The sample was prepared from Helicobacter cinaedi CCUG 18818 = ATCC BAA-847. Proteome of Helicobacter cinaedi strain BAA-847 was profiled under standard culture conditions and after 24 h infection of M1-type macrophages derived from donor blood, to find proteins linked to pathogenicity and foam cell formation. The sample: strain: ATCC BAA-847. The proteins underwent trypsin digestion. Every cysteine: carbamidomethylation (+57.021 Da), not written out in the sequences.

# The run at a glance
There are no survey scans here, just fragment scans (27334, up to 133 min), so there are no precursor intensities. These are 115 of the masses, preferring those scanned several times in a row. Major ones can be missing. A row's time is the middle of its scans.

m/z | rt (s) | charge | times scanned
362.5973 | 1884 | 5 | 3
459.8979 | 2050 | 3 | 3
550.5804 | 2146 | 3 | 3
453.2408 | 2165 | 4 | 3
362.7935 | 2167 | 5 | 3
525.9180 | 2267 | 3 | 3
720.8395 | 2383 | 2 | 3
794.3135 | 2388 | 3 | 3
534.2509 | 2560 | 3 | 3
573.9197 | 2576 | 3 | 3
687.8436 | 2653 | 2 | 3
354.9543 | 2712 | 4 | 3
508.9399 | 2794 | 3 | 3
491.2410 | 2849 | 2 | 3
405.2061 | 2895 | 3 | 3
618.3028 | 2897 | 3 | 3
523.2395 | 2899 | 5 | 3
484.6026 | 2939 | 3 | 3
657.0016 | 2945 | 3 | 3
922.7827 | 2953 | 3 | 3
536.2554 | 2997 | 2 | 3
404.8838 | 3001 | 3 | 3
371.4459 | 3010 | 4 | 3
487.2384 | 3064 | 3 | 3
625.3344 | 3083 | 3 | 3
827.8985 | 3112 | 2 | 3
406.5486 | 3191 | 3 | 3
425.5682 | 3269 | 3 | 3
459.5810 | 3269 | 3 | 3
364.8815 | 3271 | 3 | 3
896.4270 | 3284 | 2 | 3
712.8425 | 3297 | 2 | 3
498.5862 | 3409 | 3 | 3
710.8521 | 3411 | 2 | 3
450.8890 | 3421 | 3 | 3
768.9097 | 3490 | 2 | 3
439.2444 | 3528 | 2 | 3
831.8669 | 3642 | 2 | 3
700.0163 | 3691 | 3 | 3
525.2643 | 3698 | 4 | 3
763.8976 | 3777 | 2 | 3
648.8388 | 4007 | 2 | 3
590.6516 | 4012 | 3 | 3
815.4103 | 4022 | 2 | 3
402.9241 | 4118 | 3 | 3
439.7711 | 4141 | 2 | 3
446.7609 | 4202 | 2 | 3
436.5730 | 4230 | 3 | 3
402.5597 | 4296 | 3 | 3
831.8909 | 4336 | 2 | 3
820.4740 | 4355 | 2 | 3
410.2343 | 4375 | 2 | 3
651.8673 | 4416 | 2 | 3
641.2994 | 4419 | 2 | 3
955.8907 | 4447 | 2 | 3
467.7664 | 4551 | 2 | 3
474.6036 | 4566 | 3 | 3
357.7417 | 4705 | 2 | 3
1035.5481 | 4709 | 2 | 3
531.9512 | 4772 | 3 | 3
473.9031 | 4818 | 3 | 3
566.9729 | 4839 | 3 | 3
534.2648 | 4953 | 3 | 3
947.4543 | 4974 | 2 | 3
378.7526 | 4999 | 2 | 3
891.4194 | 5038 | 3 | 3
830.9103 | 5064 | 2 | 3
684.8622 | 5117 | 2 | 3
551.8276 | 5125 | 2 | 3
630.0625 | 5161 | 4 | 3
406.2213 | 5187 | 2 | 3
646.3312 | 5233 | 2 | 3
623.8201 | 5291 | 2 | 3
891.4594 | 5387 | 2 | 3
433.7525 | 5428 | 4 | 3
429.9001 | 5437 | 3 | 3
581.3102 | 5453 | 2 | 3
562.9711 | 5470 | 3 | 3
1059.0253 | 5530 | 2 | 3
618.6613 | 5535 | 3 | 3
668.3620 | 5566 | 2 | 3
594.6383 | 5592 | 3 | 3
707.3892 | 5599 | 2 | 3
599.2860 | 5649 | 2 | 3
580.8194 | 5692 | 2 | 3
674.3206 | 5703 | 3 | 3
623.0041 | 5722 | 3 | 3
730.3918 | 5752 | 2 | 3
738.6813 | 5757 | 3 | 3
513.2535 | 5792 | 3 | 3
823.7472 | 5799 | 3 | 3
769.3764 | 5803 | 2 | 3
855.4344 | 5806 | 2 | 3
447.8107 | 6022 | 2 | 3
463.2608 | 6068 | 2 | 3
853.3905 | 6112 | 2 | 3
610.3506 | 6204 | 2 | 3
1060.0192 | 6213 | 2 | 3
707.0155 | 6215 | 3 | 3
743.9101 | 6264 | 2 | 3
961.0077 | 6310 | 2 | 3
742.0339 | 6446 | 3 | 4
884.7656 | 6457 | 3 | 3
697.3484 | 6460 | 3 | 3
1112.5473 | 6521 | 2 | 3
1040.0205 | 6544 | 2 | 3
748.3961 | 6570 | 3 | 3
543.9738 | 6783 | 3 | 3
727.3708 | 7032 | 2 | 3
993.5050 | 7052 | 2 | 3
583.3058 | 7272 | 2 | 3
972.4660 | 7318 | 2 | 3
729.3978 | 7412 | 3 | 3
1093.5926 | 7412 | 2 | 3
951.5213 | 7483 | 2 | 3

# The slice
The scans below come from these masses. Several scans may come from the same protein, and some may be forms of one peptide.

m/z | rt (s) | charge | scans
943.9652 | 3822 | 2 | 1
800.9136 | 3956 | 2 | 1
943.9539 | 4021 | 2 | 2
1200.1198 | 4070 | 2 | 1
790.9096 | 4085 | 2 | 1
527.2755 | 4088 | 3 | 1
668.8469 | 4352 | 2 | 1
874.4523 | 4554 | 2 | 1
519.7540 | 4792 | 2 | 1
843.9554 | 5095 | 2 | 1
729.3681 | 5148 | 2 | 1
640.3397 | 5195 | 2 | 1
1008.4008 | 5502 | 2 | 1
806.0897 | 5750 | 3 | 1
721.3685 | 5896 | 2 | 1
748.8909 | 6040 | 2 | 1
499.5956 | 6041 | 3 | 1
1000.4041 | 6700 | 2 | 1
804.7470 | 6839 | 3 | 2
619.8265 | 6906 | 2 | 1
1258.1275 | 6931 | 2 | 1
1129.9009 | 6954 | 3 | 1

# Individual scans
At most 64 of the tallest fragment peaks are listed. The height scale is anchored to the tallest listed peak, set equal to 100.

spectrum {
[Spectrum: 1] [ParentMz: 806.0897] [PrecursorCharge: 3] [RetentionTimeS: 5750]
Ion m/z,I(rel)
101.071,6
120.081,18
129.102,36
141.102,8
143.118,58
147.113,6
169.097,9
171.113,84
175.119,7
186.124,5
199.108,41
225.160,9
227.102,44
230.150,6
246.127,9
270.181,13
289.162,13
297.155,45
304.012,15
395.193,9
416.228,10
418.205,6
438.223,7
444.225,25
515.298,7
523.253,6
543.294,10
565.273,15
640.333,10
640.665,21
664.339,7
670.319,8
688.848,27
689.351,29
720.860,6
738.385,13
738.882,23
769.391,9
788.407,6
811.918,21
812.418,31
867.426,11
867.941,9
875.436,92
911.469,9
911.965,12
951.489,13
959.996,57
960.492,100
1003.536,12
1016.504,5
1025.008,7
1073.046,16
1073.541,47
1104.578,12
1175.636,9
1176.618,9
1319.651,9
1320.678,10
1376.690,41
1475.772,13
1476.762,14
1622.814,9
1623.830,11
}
Explained peaks: 175.119 = y1 +R | 289.162 = y3 +GG | 418.205 = y4 +E | 565.273 = y5 +F | 664.339 = y6 +V | 875.436 = y8 +PN | 438.223 = y8++ | 1003.536 = y9 +K | 1104.578 = y10 +T | 1376.690 = y14 | 688.848 = y14++ | 1475.772 = y15 +V | 738.385 = y15++ | 1622.814 = y16 +F | 811.918 = y16++ | 911.469 = y18++ +AQ | 959.996 = y19++ +P | 1073.046 = y21++ +PE | 171.113 = b2 +AV | 270.181 = b3 +V | 867.426 = y17-NH3++ | 951.489 = y19-NH3++ | 143.118 = a2 | 141.102 = int. PA-CO | 169.097 = int. PA | 199.108 = int. PE-CO | 227.102 = int. PE | 230.150 = int. TK | 297.155 = int. PAQ | 395.193 = int. PEPA | 444.225 = int. PAQF | 523.253 = int. PEPAQ | 543.294 = int. PAQFV | 670.319 = int. PEPAQF | 101.071 = immonium Q | 120.081 = immonium F | 689.351 = y14++ isotope | 738.882 = y15++ isotope | 812.418 = y16++ isotope | 911.965 = y18++ isotope | 960.492 = y19++ isotope | 1073.541 = y21++ isotope | 1623.830 = y16 isotope
Best hit: AVVPEPAQFVGGSATKPNVFEGGR isolated at M+2 (99%)

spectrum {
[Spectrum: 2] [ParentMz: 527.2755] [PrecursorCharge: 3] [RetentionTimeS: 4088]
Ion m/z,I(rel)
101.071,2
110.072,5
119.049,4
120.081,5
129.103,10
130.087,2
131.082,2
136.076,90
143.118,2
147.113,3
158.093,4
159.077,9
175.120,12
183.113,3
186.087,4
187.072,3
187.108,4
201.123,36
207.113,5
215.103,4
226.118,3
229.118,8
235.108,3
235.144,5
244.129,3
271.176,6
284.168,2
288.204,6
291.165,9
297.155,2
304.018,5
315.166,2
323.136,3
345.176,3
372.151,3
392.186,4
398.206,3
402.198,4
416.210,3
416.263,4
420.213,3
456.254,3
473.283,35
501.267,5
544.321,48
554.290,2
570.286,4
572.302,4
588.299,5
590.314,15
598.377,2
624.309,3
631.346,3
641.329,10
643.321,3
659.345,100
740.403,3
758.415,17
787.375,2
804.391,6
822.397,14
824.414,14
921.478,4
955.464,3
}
Explained peaks: 175.120 = y1 +R | 288.204 = y2 +L | 416.263 = y3 +Q | 473.283 = y4 +G | 544.321 = y5 +A | 758.415 = y7 +VD | 244.129 = b2 +DK | 345.176 = b3 +T | 402.198 = b4 +G | 501.267 = b5 +V | 588.299 = b6 +S | 822.397 = b8 +AY | 921.478 = b9 +V | 158.093 = y1-NH3 | 271.176 = y2-NH3 | 456.254 = y4-NH3 | 740.403 = y7-H2O | 226.118 = b2-H2O | 570.286 = b6-H2O | 641.329 = b7-H2O | 804.391 = b8-H2O | 131.082 = int. TG-CO | 159.077 = int. TG | 186.087 = int. GQ | 187.072 = int. DA | 187.108 = int. VS | 207.113 = int. AY-CO | 215.103 = int. VD | 235.108 = int. AY | 315.166 = int. GVSA | 372.151 = int. DAGQ | 101.071 = immonium Q | 136.076 = immonium Y
Best hit: DKTGVSAYVDAGQLR (99%)

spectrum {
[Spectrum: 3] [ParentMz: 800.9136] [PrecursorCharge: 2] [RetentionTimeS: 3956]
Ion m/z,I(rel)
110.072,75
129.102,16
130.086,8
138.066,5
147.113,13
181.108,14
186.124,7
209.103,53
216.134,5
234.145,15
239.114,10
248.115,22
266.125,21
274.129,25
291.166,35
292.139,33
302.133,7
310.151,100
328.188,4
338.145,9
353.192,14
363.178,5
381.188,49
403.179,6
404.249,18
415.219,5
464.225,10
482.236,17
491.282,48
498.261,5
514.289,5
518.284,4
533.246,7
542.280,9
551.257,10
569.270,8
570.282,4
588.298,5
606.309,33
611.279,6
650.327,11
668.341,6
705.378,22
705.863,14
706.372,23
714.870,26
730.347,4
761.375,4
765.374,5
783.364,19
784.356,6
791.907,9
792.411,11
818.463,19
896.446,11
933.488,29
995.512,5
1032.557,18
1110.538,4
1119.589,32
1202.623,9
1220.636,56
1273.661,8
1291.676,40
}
Explained peaks: 147.113 = y1 +K | 234.145 = y2 +S | 291.166 = y3 +G | 404.249 = y4 +L | 491.282 = y5 +S | 606.309 = y6 +D | 705.378 = y7 +V | 818.463 = y8 +I | 933.488 = y9 +D | 1032.557 = y10 +V | 1119.589 = y11 +S | 1220.636 = y12 +T | 1291.676 = y13 +A | 714.870 = y14++ +H | 310.151 = b3 +ATH | 381.188 = b4 +A | 482.236 = b5 +T | 569.270 = b6 +S | 668.341 = b7 +V | 783.364 = b8 +D | 896.446 = b9 +I | 995.512 = b10 +V | 498.261 = b10++ | 1110.538 = b11 +D | 129.102 = y1-H2O | 130.086 = y1-NH3 | 216.134 = y2-H2O | 588.298 = y6-H2O | 1202.623 = y12-H2O | 1273.661 = y13-H2O | 705.863 = y14-H2O++ | 292.139 = b3-H2O | 363.178 = b4-H2O | 464.225 = b5-H2O | 551.257 = b6-H2O | 650.327 = b7-H2O | 353.192 = a4 | 791.907 = precursor-H2O++ | 181.108 = int. HA-CO | 209.103 = int. HA | 239.114 = int. TH | 302.133 = int. SVD | 328.188 = int. VDI | 403.179 = int. TSVD | 415.219 = int. SVDI | 110.072 = immonium H | 706.372 = y14-H2O++ isotope | 792.411 = precursor-H2O++ isotope
Best hit: ATHATSVDIVDSLGSK (99%)

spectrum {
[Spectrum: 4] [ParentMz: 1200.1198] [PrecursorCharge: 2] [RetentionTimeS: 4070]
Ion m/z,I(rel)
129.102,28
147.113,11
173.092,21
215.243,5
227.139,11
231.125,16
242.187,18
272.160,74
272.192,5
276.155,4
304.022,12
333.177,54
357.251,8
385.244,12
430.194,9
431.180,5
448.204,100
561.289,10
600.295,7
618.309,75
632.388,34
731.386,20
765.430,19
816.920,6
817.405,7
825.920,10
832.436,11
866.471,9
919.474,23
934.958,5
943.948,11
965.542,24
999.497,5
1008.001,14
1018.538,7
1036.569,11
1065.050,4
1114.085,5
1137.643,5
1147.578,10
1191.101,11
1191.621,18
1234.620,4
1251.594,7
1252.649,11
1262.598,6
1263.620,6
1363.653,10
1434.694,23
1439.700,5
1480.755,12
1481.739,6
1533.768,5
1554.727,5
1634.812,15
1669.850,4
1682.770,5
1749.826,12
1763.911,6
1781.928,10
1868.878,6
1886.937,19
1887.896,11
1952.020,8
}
Explained peaks: 147.113 = y1 +K | 276.155 = y2 +E | 333.177 = y3 +G | 448.204 = y4 +N[Deamidated] | 561.289 = y5 +I | 618.309 = y6 +G | 731.386 = y7 +I | 832.436 = y8 +T | 919.474 = y9 +S | 1018.538 = y10 +V | 1147.578 = y11 +E | 1262.598 = y12 +D | 1363.653 = y13 +T | 1434.694 = y14 +A | 1533.768 = y15 +V | 1634.812 = y16 +T | 1749.826 = y17 +D | 943.948 = y18++ +H | 1008.001 = y19++ +K | 1114.085 = y21++ +VI | 173.092 = b2 +TA | 272.160 = b3 +V | 385.244 = b4 +I | 765.430 = b7 +KHD | 866.471 = b8 +T | 965.542 = b9 +V | 1036.569 = b10 +A | 1137.643 = b11 +T | 1252.649 = b12 +D | 1480.755 = b14 +EV | 1781.928 = b17 +STI | 1952.020 = b19 +GI | 129.102 = y1-H2O | 430.194 = y4-H2O | 431.180 = y4-NH3 | 600.295 = y6-H2O | 1868.878 = y18-H2O | 934.958 = y18-H2O++ | 999.497 = y19-NH3++ | 632.388 = b6-H2O | 825.920 = b16-H2O++ | 1763.911 = b17-H2O | 357.251 = a4 | 1191.101 = precursor-H2O++ | 1191.621 = precursor-NH3++ | 242.187 = int. IK
Best hit: TAVIKHDTVATDEVSTIGIN[Deamidated]GEK (99%)

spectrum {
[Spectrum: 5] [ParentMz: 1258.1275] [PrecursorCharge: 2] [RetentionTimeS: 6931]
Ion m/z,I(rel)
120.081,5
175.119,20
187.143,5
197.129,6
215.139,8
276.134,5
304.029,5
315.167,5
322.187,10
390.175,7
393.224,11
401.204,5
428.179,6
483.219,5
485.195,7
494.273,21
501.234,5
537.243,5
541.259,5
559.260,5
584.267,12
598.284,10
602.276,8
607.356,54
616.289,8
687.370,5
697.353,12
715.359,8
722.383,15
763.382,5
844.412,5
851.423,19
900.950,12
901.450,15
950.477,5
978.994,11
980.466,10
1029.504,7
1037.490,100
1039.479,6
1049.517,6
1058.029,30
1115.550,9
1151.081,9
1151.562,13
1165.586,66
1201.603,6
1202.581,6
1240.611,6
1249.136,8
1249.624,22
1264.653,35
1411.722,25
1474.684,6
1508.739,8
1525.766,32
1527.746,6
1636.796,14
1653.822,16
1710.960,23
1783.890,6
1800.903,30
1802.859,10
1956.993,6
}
Explained peaks: 175.119 = y1 +R | 322.187 = y2 +F | 393.224 = y3 +A | 494.273 = y4 +T | 607.356 = y5 +I | 722.383 = y6 +D | 851.423 = y7 +E | 980.466 = y8 +E | 1037.490 = y9 +G | 1165.586 = y10 +K | 1264.653 = y11 +V | 1411.722 = y12 +F | 1525.766 = y13 +N | 763.382 = y13++ | 1653.822 = y14 +Q | 1800.903 = y15 +F | 900.950 = y15++ | 950.477 = y16++ +V | 1956.993 = y17 +G | 978.994 = y17++ | 1058.029 = y19++ +GT | 1115.550 = y20++ +D | 215.139 = b2 +IT | 401.204 = b4 +AD | 616.289 = b7 +GTG | 715.359 = b8 +V | 1508.739 = y13-NH3 | 1636.796 = y14-NH3 | 1049.517 = y19-NH3++ | 197.129 = b2-H2O | 541.259 = b6-H2O | 598.284 = b7-H2O | 697.353 = b8-H2O | 844.412 = b9-H2O | 187.143 = a2 | 687.370 = a8 | 1249.624 = precursor-NH3++ | 276.134 = int. FQ | 315.167 = int. KGE | 390.175 = int. FQN | 537.243 = int. FQNF | 120.081 = immonium F | 901.450 = y15++ isotope
Best hit: ITADGTGVFQNFVKGEEDITAFR (99%)

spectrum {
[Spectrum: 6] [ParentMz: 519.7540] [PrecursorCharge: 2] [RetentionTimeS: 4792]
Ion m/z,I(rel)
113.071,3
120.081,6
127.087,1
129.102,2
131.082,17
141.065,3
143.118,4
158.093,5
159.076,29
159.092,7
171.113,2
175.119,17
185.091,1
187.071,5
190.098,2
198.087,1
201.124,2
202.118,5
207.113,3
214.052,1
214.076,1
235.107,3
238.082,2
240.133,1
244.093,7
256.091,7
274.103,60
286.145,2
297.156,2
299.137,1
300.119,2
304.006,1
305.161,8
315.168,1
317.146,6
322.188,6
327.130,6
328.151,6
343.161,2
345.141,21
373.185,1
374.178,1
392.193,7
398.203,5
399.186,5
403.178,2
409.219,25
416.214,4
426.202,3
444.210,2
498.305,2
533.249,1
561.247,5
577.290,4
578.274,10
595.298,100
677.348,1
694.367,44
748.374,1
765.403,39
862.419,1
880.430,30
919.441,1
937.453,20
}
Explained peaks: 175.119 = y1 +R | 322.188 = y2 +F | 409.219 = y3 +S | 595.298 = y4 +W | 694.367 = y5 +V | 765.403 = y6 +A | 880.430 = y7 +D | 937.453 = y8 +G | 159.076 = b2 +TG | 274.103 = b3 +D | 345.141 = b4 +A | 444.210 = b5 +V | 158.093 = y1-NH3 | 305.161 = y2-NH3 | 392.193 = y3-NH3 | 577.290 = y4-H2O | 578.274 = y4-NH3 | 748.374 = y6-NH3 | 862.419 = y7-H2O | 919.441 = y8-H2O | 141.065 = b2-H2O | 256.091 = b3-H2O | 327.130 = b4-H2O | 426.202 = b5-H2O | 131.082 = a2 | 317.146 = a4 | 416.214 = a5 | 143.118 = int. AV-CO | 171.113 = int. AV | 187.071 = int. DA | 207.113 = int. SF-CO | 235.107 = int. SF | 244.093 = int. GDA | 343.161 = int. GDAV | 373.185 = int. VWS | 120.081 = immonium F | 159.092 = immonium W
Best hit: TGDAVWSFR (99%)

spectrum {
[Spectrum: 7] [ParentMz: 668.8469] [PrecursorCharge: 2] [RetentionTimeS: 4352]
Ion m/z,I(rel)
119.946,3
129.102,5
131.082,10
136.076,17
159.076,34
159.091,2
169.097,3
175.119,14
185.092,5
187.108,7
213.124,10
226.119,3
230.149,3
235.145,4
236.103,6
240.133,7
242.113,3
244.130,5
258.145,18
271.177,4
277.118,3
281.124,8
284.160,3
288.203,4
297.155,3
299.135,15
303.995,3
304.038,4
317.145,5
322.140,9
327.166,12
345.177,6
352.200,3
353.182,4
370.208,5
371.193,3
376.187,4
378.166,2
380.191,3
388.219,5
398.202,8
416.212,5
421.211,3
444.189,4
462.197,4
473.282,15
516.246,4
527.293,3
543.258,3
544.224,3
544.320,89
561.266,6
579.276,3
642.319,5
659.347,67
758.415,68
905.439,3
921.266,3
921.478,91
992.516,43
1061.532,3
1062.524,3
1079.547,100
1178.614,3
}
Against scan 2, the neutral mass is about 243.13 Da lighter. The peaks in common include scan 2's y1, y2, y4, y5 and y7. Shifted by that mass: scan 2's b4 to 159.076 (b2 here), b5 to 258.145 (b3 here), b6 to 345.177 (b4 here), b8 to 579.276 (b6 here).
Explained peaks: 175.119 = y1 +R | 288.203 = y2 +L | 473.282 = y4 +GQ | 544.320 = y5 +A | 659.347 = y6 +D | 758.415 = y7 +V | 921.478 = y8 +Y | 992.516 = y9 +A | 1079.547 = y10 +S | 1178.614 = y11 +V | 159.076 = b2 +TG | 258.145 = b3 +V | 345.177 = b4 +S | 416.212 = b5 +A | 579.276 = b6 +Y | 271.177 = y2-NH3 | 527.293 = y5-NH3 | 642.319 = y6-NH3 | 1061.532 = y10-H2O | 1062.524 = y10-NH3 | 240.133 = b3-H2O | 327.166 = b4-H2O | 398.202 = b5-H2O | 561.266 = b6-H2O | 131.082 = a2 | 230.149 = a3 | 388.219 = a5 | 169.097 = int. VS-H2O | 187.108 = int. VS | 226.119 = int. GVS-H2O | 244.130 = int. GVS | 322.140 = int. SAY | 370.208 = int. AGQL | 378.166 = int. YVD | 421.211 = int. VSAY | 136.076 = immonium Y
Best hit: TGVSAYVDAGQLR (99%)

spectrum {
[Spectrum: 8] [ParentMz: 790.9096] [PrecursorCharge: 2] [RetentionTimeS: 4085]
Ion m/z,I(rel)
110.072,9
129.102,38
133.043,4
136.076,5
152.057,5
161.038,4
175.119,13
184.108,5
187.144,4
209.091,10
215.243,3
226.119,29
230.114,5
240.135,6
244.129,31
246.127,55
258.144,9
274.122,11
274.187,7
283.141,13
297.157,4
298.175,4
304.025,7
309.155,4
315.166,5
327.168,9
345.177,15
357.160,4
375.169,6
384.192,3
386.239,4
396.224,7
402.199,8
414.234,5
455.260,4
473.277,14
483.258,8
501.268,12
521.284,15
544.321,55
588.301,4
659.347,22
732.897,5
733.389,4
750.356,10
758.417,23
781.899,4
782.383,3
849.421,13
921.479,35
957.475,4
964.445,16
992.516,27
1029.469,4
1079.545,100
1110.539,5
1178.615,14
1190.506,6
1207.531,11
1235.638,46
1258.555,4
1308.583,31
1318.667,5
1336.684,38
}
Explained peaks: 175.119 = y1 +R | 544.321 = y5 | 758.417 = y7 +VD | 992.516 = y9 +AY | 1079.545 = y10 +S | 1178.615 = y11 +V | 1235.638 = y12 +G | 1336.684 = y13 +T | 732.897 = y14++ +K | 244.129 = b2 +DK | 345.177 = b3 +T | 402.199 = b4 +G | 501.268 = b5 +V | 588.301 = b6 +S | 1318.667 = y13-H2O | 226.119 = b2-H2O | 327.168 = b3-H2O | 384.192 = b4-H2O | 483.258 = b5-H2O | 781.899 = precursor-NH3++ | 240.135 = int. TGV-H2O | 258.144 = int. TGV | 315.166 = int. GVSA | 386.239 = int. KTGV | 136.076 = immonium Y
Best hit: DKTGVSAYVDAGQLR isolated at M+1 (99%)

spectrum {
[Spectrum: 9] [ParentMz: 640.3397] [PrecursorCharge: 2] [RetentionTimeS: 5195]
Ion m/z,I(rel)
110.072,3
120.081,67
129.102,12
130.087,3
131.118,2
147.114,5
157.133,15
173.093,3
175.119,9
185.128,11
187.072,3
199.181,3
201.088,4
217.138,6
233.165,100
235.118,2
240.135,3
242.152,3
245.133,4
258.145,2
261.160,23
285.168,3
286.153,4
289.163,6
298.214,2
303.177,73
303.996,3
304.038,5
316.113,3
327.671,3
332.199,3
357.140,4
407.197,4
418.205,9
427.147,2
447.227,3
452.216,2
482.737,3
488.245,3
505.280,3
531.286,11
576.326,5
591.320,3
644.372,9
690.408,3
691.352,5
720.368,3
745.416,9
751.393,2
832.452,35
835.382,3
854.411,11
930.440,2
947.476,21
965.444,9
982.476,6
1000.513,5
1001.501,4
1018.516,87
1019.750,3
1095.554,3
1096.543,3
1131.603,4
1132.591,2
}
Explained peaks: 147.114 = y1 +K | 505.280 = y4 +NMI | 576.326 = y5 +A | 691.352 = y6 +D | 854.411 = y7 +Y | 982.476 = y8 +Q | 1095.554 = y9 +I | 185.128 = b2 +AL | 298.214 = b3 +I | 129.102 = y1-H2O | 130.087 = y1-NH3 | 488.245 = y4-NH3 | 965.444 = y8-NH3 | 482.737 = y8-H2O++ | 157.133 = a2
Best hit: ALIQYDANMIK (90%)
Another precursor seems to contribute: FIADSTLLDQR, 2+, precursor 639.84. Ions: 175.119 = y1 | 261.160 = b2 | 303.177 = y2 | 332.199 = b3 | 418.205 = y3 | 447.227 = b4 | 644.372 = y5 | 832.452 = y7 | 1018.516 = y9 | 1131.603 = y10

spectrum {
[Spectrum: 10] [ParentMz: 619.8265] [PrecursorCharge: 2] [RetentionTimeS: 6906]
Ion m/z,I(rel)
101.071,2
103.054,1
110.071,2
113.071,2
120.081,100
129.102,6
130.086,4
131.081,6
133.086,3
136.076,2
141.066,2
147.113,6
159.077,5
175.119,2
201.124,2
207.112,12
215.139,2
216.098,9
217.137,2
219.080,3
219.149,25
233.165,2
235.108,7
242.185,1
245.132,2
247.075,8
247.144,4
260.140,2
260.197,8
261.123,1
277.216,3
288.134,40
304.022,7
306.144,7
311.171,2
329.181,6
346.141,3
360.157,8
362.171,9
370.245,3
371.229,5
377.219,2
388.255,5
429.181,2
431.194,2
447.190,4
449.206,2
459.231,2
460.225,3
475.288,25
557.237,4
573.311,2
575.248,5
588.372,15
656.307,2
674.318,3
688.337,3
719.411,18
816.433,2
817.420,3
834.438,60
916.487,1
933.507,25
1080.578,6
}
Explained peaks: 147.113 = y1 +K | 260.197 = y2 +I | 388.255 = y3 +Q | 475.288 = y4 +S | 588.372 = y5 +L | 719.411 = y6 +M | 834.438 = y7 +D | 933.507 = y8 +V | 1080.578 = y9 +F | 159.077 = b2 +AS | 306.144 = b3 +F | 129.102 = y1-H2O | 130.086 = y1-NH3 | 242.185 = y2-H2O | 370.245 = y3-H2O | 371.229 = y3-NH3 | 816.433 = y7-H2O | 916.487 = y8-NH3 | 141.066 = b2-H2O | 288.134 = b3-H2O | 131.081 = a2 | 201.124 = int. LS | 207.112 = int. SF-CO | 216.098 = int. SQ | 217.137 = int. ML-CO | 219.080 = int. DM-CO | 219.149 = int. FV-CO | 235.108 = int. SF | 245.132 = int. ML | 247.075 = int. DM | 247.144 = int. FV | 311.171 = int. LSQ-H2O | 329.181 = int. LSQ | 346.141 = int. VDM | 360.157 = int. DML | 362.171 = int. FVD | 447.190 = int. DMLS | 449.206 = int. SFVD | 460.225 = int. MLSQ | 101.071 = immonium Q | 120.081 = immonium F
Best hit: ASFVDMLSQIK (99%)

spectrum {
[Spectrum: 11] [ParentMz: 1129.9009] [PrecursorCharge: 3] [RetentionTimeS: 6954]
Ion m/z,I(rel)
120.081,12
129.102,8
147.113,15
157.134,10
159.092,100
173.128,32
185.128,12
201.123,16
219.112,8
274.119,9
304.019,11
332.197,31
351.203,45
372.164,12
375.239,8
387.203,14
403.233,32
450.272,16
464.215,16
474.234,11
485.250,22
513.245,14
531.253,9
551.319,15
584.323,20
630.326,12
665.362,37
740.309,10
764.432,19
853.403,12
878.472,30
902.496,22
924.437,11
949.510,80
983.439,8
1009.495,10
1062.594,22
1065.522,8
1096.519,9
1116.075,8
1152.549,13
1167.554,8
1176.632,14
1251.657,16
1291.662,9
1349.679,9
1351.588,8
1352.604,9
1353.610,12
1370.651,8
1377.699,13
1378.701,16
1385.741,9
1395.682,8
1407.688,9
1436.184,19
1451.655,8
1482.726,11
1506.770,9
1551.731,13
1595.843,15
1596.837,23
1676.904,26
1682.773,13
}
Explained peaks: 147.113 = y1 +K | 351.203 = y3 +GF | 450.272 = y4 +V | 551.319 = y5 +T | 665.362 = y6 +N | 764.432 = y7 +V | 878.472 = y8 +N | 949.510 = y9 +A | 1062.594 = y10 +I | 1176.632 = y11 +N | 1377.699 = y13 +SN | 1506.770 = y14 +E | 201.123 = b2 +SL | 387.203 = b3 +W | 474.234 = b4 +S | 531.253 = b5 +G | 630.326 = b6 +V | 1482.726 = b14 | 129.102 = y1-H2O | 513.245 = b5-H2O | 1352.604 = b13-NH3 | 173.128 = a2 | 157.134 = int. IA-CO | 185.128 = int. IA | 274.119 = int. WS | 120.081 = immonium F | 159.092 = immonium W | 1353.610 = b13-NH3 isotope | 1378.701 = y13 isotope
Best hit: SLWSGVSGMQAHQIALDVESNNIANVNTVGFK isolated at M+1 (95%)

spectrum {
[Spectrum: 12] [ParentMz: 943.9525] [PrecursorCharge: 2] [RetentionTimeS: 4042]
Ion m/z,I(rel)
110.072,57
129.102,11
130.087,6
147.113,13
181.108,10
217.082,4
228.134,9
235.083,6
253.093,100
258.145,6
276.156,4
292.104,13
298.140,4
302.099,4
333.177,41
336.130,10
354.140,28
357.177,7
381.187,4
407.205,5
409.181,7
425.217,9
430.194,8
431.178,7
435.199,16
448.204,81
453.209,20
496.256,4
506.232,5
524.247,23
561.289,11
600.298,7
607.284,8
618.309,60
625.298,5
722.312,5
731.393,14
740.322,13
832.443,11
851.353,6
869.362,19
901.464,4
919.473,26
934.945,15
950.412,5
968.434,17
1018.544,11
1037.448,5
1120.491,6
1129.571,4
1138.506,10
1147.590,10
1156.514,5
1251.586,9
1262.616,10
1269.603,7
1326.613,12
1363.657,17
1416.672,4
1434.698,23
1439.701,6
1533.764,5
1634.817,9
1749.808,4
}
Against scan 4, the neutral mass is about 512.33 Da lighter. The peaks in common include that scan's y9, y10, y11, y12, y13, y14, y15 and y16. Moved by the same mass: scan 4's b7 to 253.093 (b2 here), b8 to 354.140 (b3 here), b9 to 453.209 (b4 here), b10 to 524.247 (b5 here), b11 to 625.298 (b6 here).
Explained peaks: 147.113 = y1 +K | 276.156 = y2 +E | 333.177 = y3 +G | 448.204 = y4 +N[Deamidated] | 561.289 = y5 +I | 618.309 = y6 +G | 731.393 = y7 +I | 832.443 = y8 +T | 919.473 = y9 +S | 1018.544 = y10 +V | 1147.590 = y11 +E | 1262.616 = y12 +D | 1363.657 = y13 +T | 1434.698 = y14 +A | 1533.764 = y15 +V | 1634.817 = y16 +T | 253.093 = b2 +HD | 354.140 = b3 +T | 453.209 = b4 +V | 524.247 = b5 +A | 625.298 = b6 +T | 740.322 = b7 +D | 869.362 = b8 +E | 968.434 = b9 +V | 1156.514 = b11 +ST | 1269.603 = b12 +I | 1326.613 = b13 +G | 1439.701 = b14 +I | 129.102 = y1-H2O | 130.087 = y1-NH3 | 258.145 = y2-H2O | 430.194 = y4-H2O | 431.178 = y4-NH3 | 600.298 = y6-H2O | 901.464 = y9-H2O | 1129.571 = y11-H2O | 1416.672 = y14-H2O | 235.083 = b2-H2O | 336.130 = b3-H2O | 435.199 = b4-H2O | 506.232 = b5-H2O | 607.284 = b6-H2O | 722.312 = b7-H2O | 851.353 = b8-H2O | 950.412 = b9-H2O | 1037.448 = b10-H2O | 1138.506 = b11-H2O | 1251.586 = b12-H2O | 425.217 = a4 | 934.945 = precursor-H2O++ | 217.082 = int. DT | 302.099 = int. N[Deamidated]GE | 110.072 = immonium H
Best hit: HDTVATDEVSTIGIN[Deamidated]GEK (99%)

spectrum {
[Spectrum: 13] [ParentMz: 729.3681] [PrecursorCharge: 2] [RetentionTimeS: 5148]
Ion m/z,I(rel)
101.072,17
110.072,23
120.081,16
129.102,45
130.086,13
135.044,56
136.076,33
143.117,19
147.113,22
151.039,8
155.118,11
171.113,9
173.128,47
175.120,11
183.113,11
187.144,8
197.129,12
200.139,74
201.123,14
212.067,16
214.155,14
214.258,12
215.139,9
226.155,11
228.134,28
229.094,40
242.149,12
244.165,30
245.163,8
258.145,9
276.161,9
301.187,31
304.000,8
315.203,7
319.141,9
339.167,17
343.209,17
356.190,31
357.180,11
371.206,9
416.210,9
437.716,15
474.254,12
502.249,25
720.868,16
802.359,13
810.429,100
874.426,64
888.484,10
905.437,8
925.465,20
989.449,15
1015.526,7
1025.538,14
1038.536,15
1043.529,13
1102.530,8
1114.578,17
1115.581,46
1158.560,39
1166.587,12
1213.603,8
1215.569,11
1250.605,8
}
Explained peaks: 175.120 = y1 +R | 343.209 = y3 +PA | 474.254 = y4 +M | 874.426 = y8 | 437.716 = y8++ | 989.449 = y9 +D | 1102.530 = y10 +I | 228.134 = b2 +NI | 356.190 = b3 +Q | 810.429 = y8-CH4SO | 1038.536 = y10-CH4SO | 339.167 = b3-NH3 | 200.139 = a2 | 357.180 = int. QID | 101.072 = immonium Q
Best hit: NIQIDPGM[Oxidation]VMPAR (90%); alternatively NIQIDPGMVM[Oxidation]PAR (10%)
The site of the modification is ambiguous.

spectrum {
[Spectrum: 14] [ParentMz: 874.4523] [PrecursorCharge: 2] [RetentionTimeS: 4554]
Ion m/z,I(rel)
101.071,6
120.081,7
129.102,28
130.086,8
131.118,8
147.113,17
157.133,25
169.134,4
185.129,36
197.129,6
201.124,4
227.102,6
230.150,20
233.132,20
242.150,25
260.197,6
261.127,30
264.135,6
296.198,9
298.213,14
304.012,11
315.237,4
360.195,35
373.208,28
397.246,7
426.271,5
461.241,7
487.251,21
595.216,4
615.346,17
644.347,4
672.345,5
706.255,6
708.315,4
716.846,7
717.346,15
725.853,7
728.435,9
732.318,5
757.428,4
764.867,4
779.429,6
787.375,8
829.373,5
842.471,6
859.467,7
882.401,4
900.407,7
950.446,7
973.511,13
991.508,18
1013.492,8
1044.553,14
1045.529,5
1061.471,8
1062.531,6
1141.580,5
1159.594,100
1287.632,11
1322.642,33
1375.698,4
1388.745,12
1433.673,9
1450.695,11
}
Against scan 9, the neutral mass is about 468.23 Da heavier. Shared peaks include scan 9's b2, b3 and y1. Shifted by that mass: scan 9's y4 to 973.511 (y8 here), y5 to 1044.553 (y9 here), y7 to 1322.642 (y11 here), y8 to 1450.695 (y12 here).
Explained peaks: 147.113 = y1 +K | 373.208 = y3 +PE | 487.251 = y4 +N | 615.346 = y5 +K | 728.435 = y6 +I | 859.467 = y7 +M | 973.511 = y8 +N | 1044.553 = y9 +A | 1322.642 = y11 +YD | 1450.695 = y12 +Q | 725.853 = y12++ | 185.129 = b2 +AL | 298.213 = b3 +I | 426.271 = b4 +Q | 1375.698 = b12 | 129.102 = y1-H2O | 130.086 = y1-NH3 | 1433.673 = y12-NH3 | 716.846 = y12-H2O++ | 717.346 = y12-NH3++ | 157.133 = a2 | 227.102 = int. PE | 242.150 = int. IQ | 101.071 = immonium Q
Best hit: ALIQYDANMIKNPEK (90%)
Another precursor seems to contribute: M[Oxidation]LVTKPAPDFTAEAIK, 2+, precursor 874.47. Ions: 260.197 = y2 | 261.127 = b2 | 360.195 = b3 | 461.241 = b4 | 757.428 = b7 | 779.429 = y7 | 991.508 = y9 | 1159.594 = y11 | 1388.745 = y13

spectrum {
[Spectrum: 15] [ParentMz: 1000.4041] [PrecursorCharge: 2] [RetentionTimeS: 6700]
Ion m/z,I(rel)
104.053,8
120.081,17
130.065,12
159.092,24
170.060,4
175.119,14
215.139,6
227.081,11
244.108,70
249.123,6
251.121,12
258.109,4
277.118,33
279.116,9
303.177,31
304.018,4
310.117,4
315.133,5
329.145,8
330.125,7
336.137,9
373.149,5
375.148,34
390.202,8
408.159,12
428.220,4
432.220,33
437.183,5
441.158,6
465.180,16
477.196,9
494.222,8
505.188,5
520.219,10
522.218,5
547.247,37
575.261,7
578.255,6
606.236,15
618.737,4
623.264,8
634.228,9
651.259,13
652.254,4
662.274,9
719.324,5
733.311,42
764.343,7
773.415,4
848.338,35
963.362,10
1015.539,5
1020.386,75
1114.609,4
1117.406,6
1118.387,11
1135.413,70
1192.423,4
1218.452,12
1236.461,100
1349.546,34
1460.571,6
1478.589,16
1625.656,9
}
Explained peaks: 175.119 = y1 +R | 303.177 = y2 +Q | 432.220 = y3 +E | 547.247 = y4 +D | 662.274 = y5 +D | 733.311 = y6 +A | 848.338 = y7 +D | 963.362 = y8 +D | 1020.386 = y9 +G | 1135.413 = y10 +N[Deamidated] | 1236.461 = y11 +T | 618.737 = y11++ | 1349.546 = y12 +I | 1478.589 = y13 +E | 1625.656 = y14 +F | 244.108 = b2 +WG | 375.148 = b3 +M | 522.218 = b4 +F | 651.259 = b5 +E | 764.343 = b6 +I | 1117.406 = y10-H2O | 1118.387 = y10-NH3 | 1218.452 = y11-H2O | 1460.571 = y13-H2O | 494.222 = a4 | 623.264 = a5 | 215.139 = int. IT | 249.123 = int. FE-CO | 251.121 = int. MF-CO | 258.109 = int. EQ | 277.118 = int. FE | 279.116 = int. MF | 336.137 = int. GMF | 390.202 = int. FEI | 408.159 = int. MFE | 465.180 = int. GMFE | 104.053 = immonium M | 120.081 = immonium F | 159.092 = immonium W
Best hit: WGMFEITN[Deamidated]GDDADDEQR (99%)

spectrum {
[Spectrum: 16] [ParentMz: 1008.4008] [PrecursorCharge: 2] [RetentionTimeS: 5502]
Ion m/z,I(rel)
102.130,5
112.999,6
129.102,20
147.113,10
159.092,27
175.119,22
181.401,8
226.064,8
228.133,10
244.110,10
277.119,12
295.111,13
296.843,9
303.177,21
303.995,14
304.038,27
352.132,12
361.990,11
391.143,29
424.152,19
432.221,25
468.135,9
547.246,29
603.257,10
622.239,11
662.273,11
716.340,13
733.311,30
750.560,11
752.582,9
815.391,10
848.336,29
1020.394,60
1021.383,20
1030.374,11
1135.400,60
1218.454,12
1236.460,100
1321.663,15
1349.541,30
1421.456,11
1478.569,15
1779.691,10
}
Against scan 15, the neutral mass is about 15.99 Da heavier. Shared peaks include that scan's y3, y4, y5, y6, y7, y9, y11 and y12. Shifted by that mass: that scan's b3 to 391.143.
Explained peaks: 175.119 = y1 +R | 303.177 = y2 +Q | 432.221 = y3 +E | 547.246 = y4 +D | 662.273 = y5 +D | 733.311 = y6 +A | 848.336 = y7 +D | 1020.394 = y9 +GD | 1236.460 = y11 +TN[Deamidated] | 1349.541 = y12 +I | 244.110 = b2 +WG | 391.143 = b3 +M[Oxidation] | 1218.454 = y11-H2O | 603.257 = b5-CH4SO | 716.340 = b6-CH4SO | 277.119 = int. FE | 295.111 = int. M[Oxidation]F | 352.132 = int. GM[Oxidation]F | 424.152 = int. M[Oxidation]FE | 159.092 = immonium W
Best hit: WGM[Oxidation]FEITN[Deamidated]GDDADDEQR (98%)

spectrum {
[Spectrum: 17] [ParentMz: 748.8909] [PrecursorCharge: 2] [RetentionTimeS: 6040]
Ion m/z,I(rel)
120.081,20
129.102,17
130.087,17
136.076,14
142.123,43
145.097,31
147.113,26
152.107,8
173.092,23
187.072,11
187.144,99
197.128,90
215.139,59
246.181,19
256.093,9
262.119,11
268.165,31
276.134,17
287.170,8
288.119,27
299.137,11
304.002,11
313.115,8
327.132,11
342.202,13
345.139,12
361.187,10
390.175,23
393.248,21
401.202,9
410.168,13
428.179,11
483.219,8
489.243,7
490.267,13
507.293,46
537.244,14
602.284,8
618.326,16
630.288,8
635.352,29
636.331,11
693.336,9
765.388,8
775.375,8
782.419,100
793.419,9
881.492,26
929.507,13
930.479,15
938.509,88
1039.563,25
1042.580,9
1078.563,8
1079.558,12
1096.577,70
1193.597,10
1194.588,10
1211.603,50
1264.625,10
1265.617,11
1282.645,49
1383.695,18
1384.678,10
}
Compared with scan 5, the neutral mass is about 1018.47 Da lighter. Shared peaks include scan 5's b2 and b4. Shifted by that mass: that scan's y10 to 147.113 (y1 here), y11 to 246.181 (y2 here), y12 to 393.248 (y3 here), y13 to 507.293 (y4 here), y14 to 635.352 (y5 here).
Explained peaks: 147.113 = y1 +K | 246.181 = y2 +V | 393.248 = y3 +F | 507.293 = y4 +N | 635.352 = y5 +Q | 782.419 = y6 +F | 881.492 = y7 +V | 938.509 = y8 +G | 1039.563 = y9 +T | 1096.577 = y10 +G | 1211.603 = y11 +D | 1282.645 = y12 +A | 1383.695 = y13 +T | 215.139 = b2 +IT | 401.202 = b4 +AD | 129.102 = y1-H2O | 130.087 = y1-NH3 | 490.267 = y4-NH3 | 618.326 = y5-NH3 | 765.388 = y6-NH3 | 1078.563 = y10-H2O | 1079.558 = y10-NH3 | 1193.597 = y11-H2O | 1194.588 = y11-NH3 | 1264.625 = y12-H2O | 1265.617 = y12-NH3 | 197.128 = b2-H2O | 268.165 = b3-H2O | 187.144 = a2 | 145.097 = int. TA-CO | 173.092 = int. TA | 187.072 = int. AD | 262.119 = int. NF | 276.134 = int. FQ | 288.119 = int. TAD | 345.139 = int. TADG | 361.187 = int. NFV | 390.175 = int. FQN | 489.243 = int. VFQN | 537.244 = int. FQNF | 120.081 = immonium F
Best hit: ITADGTGVFQNFVK (99%)

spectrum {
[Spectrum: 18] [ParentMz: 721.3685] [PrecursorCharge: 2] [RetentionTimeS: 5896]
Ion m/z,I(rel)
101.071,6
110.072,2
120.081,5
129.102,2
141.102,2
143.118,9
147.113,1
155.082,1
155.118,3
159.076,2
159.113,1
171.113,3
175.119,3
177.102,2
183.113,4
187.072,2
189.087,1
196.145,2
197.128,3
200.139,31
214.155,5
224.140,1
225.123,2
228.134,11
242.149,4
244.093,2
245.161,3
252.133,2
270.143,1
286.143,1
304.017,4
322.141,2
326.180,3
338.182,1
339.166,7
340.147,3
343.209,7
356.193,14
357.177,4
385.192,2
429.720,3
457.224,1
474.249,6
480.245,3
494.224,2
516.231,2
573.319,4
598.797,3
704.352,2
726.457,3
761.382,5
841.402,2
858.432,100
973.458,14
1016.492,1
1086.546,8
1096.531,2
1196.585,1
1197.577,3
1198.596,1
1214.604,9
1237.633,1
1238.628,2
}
Relative to scan 13, this peptide measures about 16.00 Da lighter. Recurring here: scan 13's b2, b3, y1, y3 and y4. Shifted by that mass, divided by the ion's charge: scan 13's y8 to 858.432, y8++ to 429.720, y9 to 973.458, y10 to 1086.546.
Explained peaks: 175.119 = y1 +R | 343.209 = y3 +PA | 474.249 = y4 +M | 573.319 = y5 +V | 704.352 = y6 +M | 761.382 = y7 +G | 858.432 = y8 +P | 429.720 = y8++ | 973.458 = y9 +D | 1086.546 = y10 +I | 1214.604 = y11 +Q | 228.134 = b2 +NI | 356.193 = b3 +Q | 1196.585 = b11 | 326.180 = y3-NH3 | 457.224 = y4-NH3 | 841.402 = y8-NH3 | 1197.577 = y11-NH3 | 598.797 = y11-H2O++ | 338.182 = b3-H2O | 339.166 = b3-NH3 | 200.139 = a2 | 155.082 = int. PG | 214.155 = int. IQ-CO | 242.149 = int. IQ | 357.177 = int. QID | 385.192 = int. PGMV | 516.231 = int. PGMVM | 101.071 = immonium Q
Best hit: NIQIDPGMVMPAR (99%)

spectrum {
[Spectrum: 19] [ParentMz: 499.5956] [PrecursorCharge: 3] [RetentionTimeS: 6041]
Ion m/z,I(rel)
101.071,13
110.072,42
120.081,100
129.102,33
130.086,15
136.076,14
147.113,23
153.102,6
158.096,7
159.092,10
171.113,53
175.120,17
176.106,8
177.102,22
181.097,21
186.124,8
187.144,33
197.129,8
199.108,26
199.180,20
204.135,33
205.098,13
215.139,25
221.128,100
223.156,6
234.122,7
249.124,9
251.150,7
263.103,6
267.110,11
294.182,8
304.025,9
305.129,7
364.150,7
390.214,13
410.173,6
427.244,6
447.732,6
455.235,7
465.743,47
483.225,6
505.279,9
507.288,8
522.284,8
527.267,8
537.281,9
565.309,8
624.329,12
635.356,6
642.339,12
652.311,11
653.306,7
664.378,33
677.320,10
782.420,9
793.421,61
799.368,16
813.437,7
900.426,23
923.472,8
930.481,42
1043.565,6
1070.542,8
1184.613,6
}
The same neutral mass as scan 17, in a different charge state and at about the same time. Recurring here: scan 17's b2, y1, y4, y5 and y6.
Explained peaks: 147.113 = y1 +K | 197.129 = y3++ +FV | 507.288 = y4 +N | 635.356 = y5 +Q | 782.420 = y6 +F | 215.139 = b2 +IT | 129.102 = y1-H2O | 130.086 = y1-NH3 | 187.144 = a2 | 101.071 = immonium Q | 120.081 = immonium F
Best hit: ITADGTGVFQNFVK (90%)
Another precursor seems to contribute: TFGFLHEVNYLR, 3+, precursor 499.26. Ions: 175.120 = y1 | 249.124 = b2 | 565.309 = y4 | 664.378 = y5 | 793.421 = y6 | 930.481 = y7 | 1043.565 = y8

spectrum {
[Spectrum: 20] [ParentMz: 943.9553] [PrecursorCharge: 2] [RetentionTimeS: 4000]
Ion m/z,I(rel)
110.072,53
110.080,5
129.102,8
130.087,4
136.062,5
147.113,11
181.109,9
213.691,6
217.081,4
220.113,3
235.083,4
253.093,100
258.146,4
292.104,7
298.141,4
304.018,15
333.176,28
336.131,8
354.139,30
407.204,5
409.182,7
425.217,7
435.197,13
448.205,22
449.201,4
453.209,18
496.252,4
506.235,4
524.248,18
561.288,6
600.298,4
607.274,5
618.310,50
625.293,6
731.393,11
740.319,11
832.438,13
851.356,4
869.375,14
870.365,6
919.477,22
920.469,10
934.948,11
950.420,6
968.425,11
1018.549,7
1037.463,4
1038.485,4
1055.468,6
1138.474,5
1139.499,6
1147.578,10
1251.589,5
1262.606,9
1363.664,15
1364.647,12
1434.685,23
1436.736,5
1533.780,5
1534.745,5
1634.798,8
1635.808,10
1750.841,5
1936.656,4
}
Same precursor as scan 12. Recurring here: that scan's y9, y10, y11, y12, y13, y14, y15 and y16.
Explained peaks: 147.113 = y1 +K | 333.176 = y3 +GE | 448.205 = y4 +N[Deamidated] | 561.288 = y5 +I | 618.310 = y6 +G | 731.393 = y7 +I | 832.438 = y8 +T | 919.477 = y9 +S | 1018.549 = y10 +V | 1147.578 = y11 +E | 1262.606 = y12 +D | 1363.664 = y13 +T | 1434.685 = y14 +A | 1533.780 = y15 +V | 1634.798 = y16 +T | 253.093 = b2 +HD | 354.139 = b3 +T | 453.209 = b4 +V | 524.248 = b5 +A | 625.293 = b6 +T | 740.319 = b7 +D | 869.375 = b8 +E | 968.425 = b9 +V | 1055.468 = b10 +S | 129.102 = y1-H2O | 130.087 = y1-NH3 | 258.146 = y2-H2O | 600.298 = y6-H2O | 235.083 = b2-H2O | 336.131 = b3-H2O | 435.197 = b4-H2O | 506.235 = b5-H2O | 607.274 = b6-H2O | 851.356 = b8-H2O | 950.420 = b9-H2O | 1037.463 = b10-H2O | 1251.589 = b12-H2O | 425.217 = a4 | 496.252 = a5 | 934.948 = precursor-H2O++ | 217.081 = int. DT | 110.072 = immonium H | 1635.808 = y16 isotope
Best hit: HDTVATDEVSTIGIN[Deamidated]GEK (99%)

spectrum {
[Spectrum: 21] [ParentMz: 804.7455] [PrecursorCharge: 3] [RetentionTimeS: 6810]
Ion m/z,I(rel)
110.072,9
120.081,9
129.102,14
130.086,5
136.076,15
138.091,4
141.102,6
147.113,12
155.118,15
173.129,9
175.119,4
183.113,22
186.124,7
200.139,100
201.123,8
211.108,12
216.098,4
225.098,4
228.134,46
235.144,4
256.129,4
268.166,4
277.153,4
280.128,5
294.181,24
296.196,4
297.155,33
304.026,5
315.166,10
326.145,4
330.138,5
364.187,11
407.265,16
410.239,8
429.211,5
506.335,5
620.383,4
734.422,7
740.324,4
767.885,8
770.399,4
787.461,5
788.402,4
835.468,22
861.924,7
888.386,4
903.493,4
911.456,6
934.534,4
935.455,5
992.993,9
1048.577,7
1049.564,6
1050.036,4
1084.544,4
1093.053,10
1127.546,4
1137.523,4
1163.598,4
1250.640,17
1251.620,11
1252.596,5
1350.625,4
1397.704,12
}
Explained peaks: 147.113 = y1 +K | 294.181 = y2 +F | 407.265 = y3 +L | 506.335 = y4 +V | 620.383 = y5 +N | 734.422 = y6 +N | 835.468 = y7 +T | 934.534 = y8 +V | 1048.577 = y9 +N | 1163.598 = y10 +D | 1250.640 = y11 +S | 1397.704 = y12 +F | 767.885 = y13++ +H | 861.924 = y15++ +TS | 911.456 = y16++ +V | 992.993 = y17++ +Y | 1093.053 = y19++ +SL | 228.134 = b2 +NL | 315.166 = b3 +S | 129.102 = y1-H2O | 130.086 = y1-NH3 | 277.153 = y2-NH3 | 1084.544 = y19-NH3++ | 211.108 = b2-NH3 | 297.155 = b3-H2O | 410.239 = b4-H2O | 200.139 = a2 | 173.129 = int. LS-CO | 183.113 = int. LS-H2O | 201.123 = int. LS | 216.098 = int. TN | 225.098 = int. SH | 326.145 = int. TSH | 330.138 = int. TNN | 364.187 = int. SLY | 429.211 = int. NVTN | 110.072 = immonium H | 120.081 = immonium F | 136.076 = immonium Y
Best hit: NLSLYVTSHFSDNVTNNVLFK (99%)

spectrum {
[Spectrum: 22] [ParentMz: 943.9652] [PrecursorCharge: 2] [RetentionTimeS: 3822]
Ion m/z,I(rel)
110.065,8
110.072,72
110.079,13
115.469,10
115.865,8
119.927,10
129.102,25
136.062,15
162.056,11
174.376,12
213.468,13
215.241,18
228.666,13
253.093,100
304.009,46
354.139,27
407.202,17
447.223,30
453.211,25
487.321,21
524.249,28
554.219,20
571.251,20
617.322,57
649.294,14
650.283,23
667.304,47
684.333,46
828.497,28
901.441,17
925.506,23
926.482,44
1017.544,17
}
Explained peaks: 447.223 = y4 | 617.322 = y6 +GI | 1017.544 = y10 | 253.093 = b2 +HD | 354.139 = b3 +T | 453.211 = b4 +V | 524.249 = b5 +A | 129.102 = y1-H2O | 110.072 = immonium H
Best hit: HDTVATDEVSTIGINGEK isolated at M+1 (90%)

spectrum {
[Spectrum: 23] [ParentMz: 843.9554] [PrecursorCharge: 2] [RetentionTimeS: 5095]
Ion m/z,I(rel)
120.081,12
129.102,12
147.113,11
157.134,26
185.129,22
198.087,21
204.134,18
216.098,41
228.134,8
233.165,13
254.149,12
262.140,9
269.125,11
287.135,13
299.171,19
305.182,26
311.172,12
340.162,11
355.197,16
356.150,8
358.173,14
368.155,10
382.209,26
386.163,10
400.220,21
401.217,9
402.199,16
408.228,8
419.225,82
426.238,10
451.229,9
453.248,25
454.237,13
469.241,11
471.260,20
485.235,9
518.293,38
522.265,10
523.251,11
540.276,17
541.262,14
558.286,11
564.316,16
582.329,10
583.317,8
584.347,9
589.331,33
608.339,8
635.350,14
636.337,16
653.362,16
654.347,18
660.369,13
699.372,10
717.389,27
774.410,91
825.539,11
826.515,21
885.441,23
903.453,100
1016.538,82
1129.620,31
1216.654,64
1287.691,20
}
Explained peaks: 147.113 = y1 +K | 204.134 = y2 +G | 305.182 = y3 +T | 419.225 = y4 +N | 518.293 = y5 +V | 589.331 = y6 +A | 660.369 = y7 +A | 717.389 = y8 +G | 774.410 = y9 +G | 903.453 = y10 +E | 1016.538 = y11 +I | 1129.620 = y12 +L | 1216.654 = y13 +S | 1287.691 = y14 +A | 185.129 = b2 +AL | 299.171 = b3 +N | 400.220 = b4 +T | 471.260 = b5 +A | 558.286 = b6 +S | 129.102 = y1-H2O | 401.217 = y4-H2O | 402.199 = y4-NH3 | 699.372 = y8-H2O | 885.441 = y10-H2O | 382.209 = b4-H2O | 453.248 = b5-H2O | 540.276 = b6-H2O | 541.262 = b6-NH3 | 653.362 = b7-H2O | 654.347 = b7-NH3 | 157.134 = a2 | 198.087 = int. NT-H2O | 216.098 = int. NT | 228.134 = int. LN | 269.125 = int. NTA-H2O | 287.135 = int. NTA
Best hit: ALNTASLIEGGAAVNTGK (99%)

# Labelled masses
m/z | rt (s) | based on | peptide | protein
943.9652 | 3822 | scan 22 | HDTVATDEVSTIGINGEK isolated at M+1 | flgE
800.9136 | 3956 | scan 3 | ATHATSVDIVDSLGSK | flgE
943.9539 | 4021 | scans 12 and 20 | HDTVATDEVSTIGIN[Deamidated]GEK | flgE
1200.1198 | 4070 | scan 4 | TAVIKHDTVATDEVSTIGIN[Deamidated]GEK | flgE
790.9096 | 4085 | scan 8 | DKTGVSAYVDAGQLR isolated at M+1 | flgE
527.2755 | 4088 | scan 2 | DKTGVSAYVDAGQLR | flgE
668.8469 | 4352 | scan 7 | TGVSAYVDAGQLR | flgE
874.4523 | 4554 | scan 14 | ALIQYDANMIKNPEK | flgE
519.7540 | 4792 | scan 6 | TGDAVWSFR | flgE
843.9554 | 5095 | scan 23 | ALNTASLIEGGAAVNTGK | flgE
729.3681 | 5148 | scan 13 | NIQIDPGM[Oxidation]VMPAR (site uncertain) | flgE
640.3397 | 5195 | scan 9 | ALIQYDANMIK | flgE
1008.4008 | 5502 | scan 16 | WGM[Oxidation]FEITN[Deamidated]GDDADDEQR | flgE
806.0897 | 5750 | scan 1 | AVVPEPAQFVGGSATKPNVFEGGR isolated at M+2 | flgE
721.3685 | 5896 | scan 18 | NIQIDPGMVMPAR | flgE
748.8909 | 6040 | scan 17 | ITADGTGVFQNFVK | flgE
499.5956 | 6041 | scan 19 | ITADGTGVFQNFVK | flgE
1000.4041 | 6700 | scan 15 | WGMFEITN[Deamidated]GDDADDEQR | flgE
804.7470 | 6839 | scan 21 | NLSLYVTSHFSDNVTNNVLFK | flgE
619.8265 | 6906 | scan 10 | ASFVDMLSQIK | flgE
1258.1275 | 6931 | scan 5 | ITADGTGVFQNFVKGEEDITAFR | flgE
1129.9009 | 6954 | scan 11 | SLWSGVSGMQAHQIALDVESNNIANVNTVGFK isolated at M+1 | flgE

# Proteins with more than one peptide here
- Scans 1, 2, 3, 4, 5, 6, 7, 8, 9, 10, 11, 12, 13, 14, 15, 16, 17, 18, 19, 20, 21, 22 and 23: 17 peptides of Flagellar hook protein FlgE (flgE, A0AAI8QG01). These scans cover residues 4-35, 39-49, 169-181, 260-282, 309-323, 341-363, 387-401, 417-454, 459-476, 480-495 and 505-537 of its 718 residues.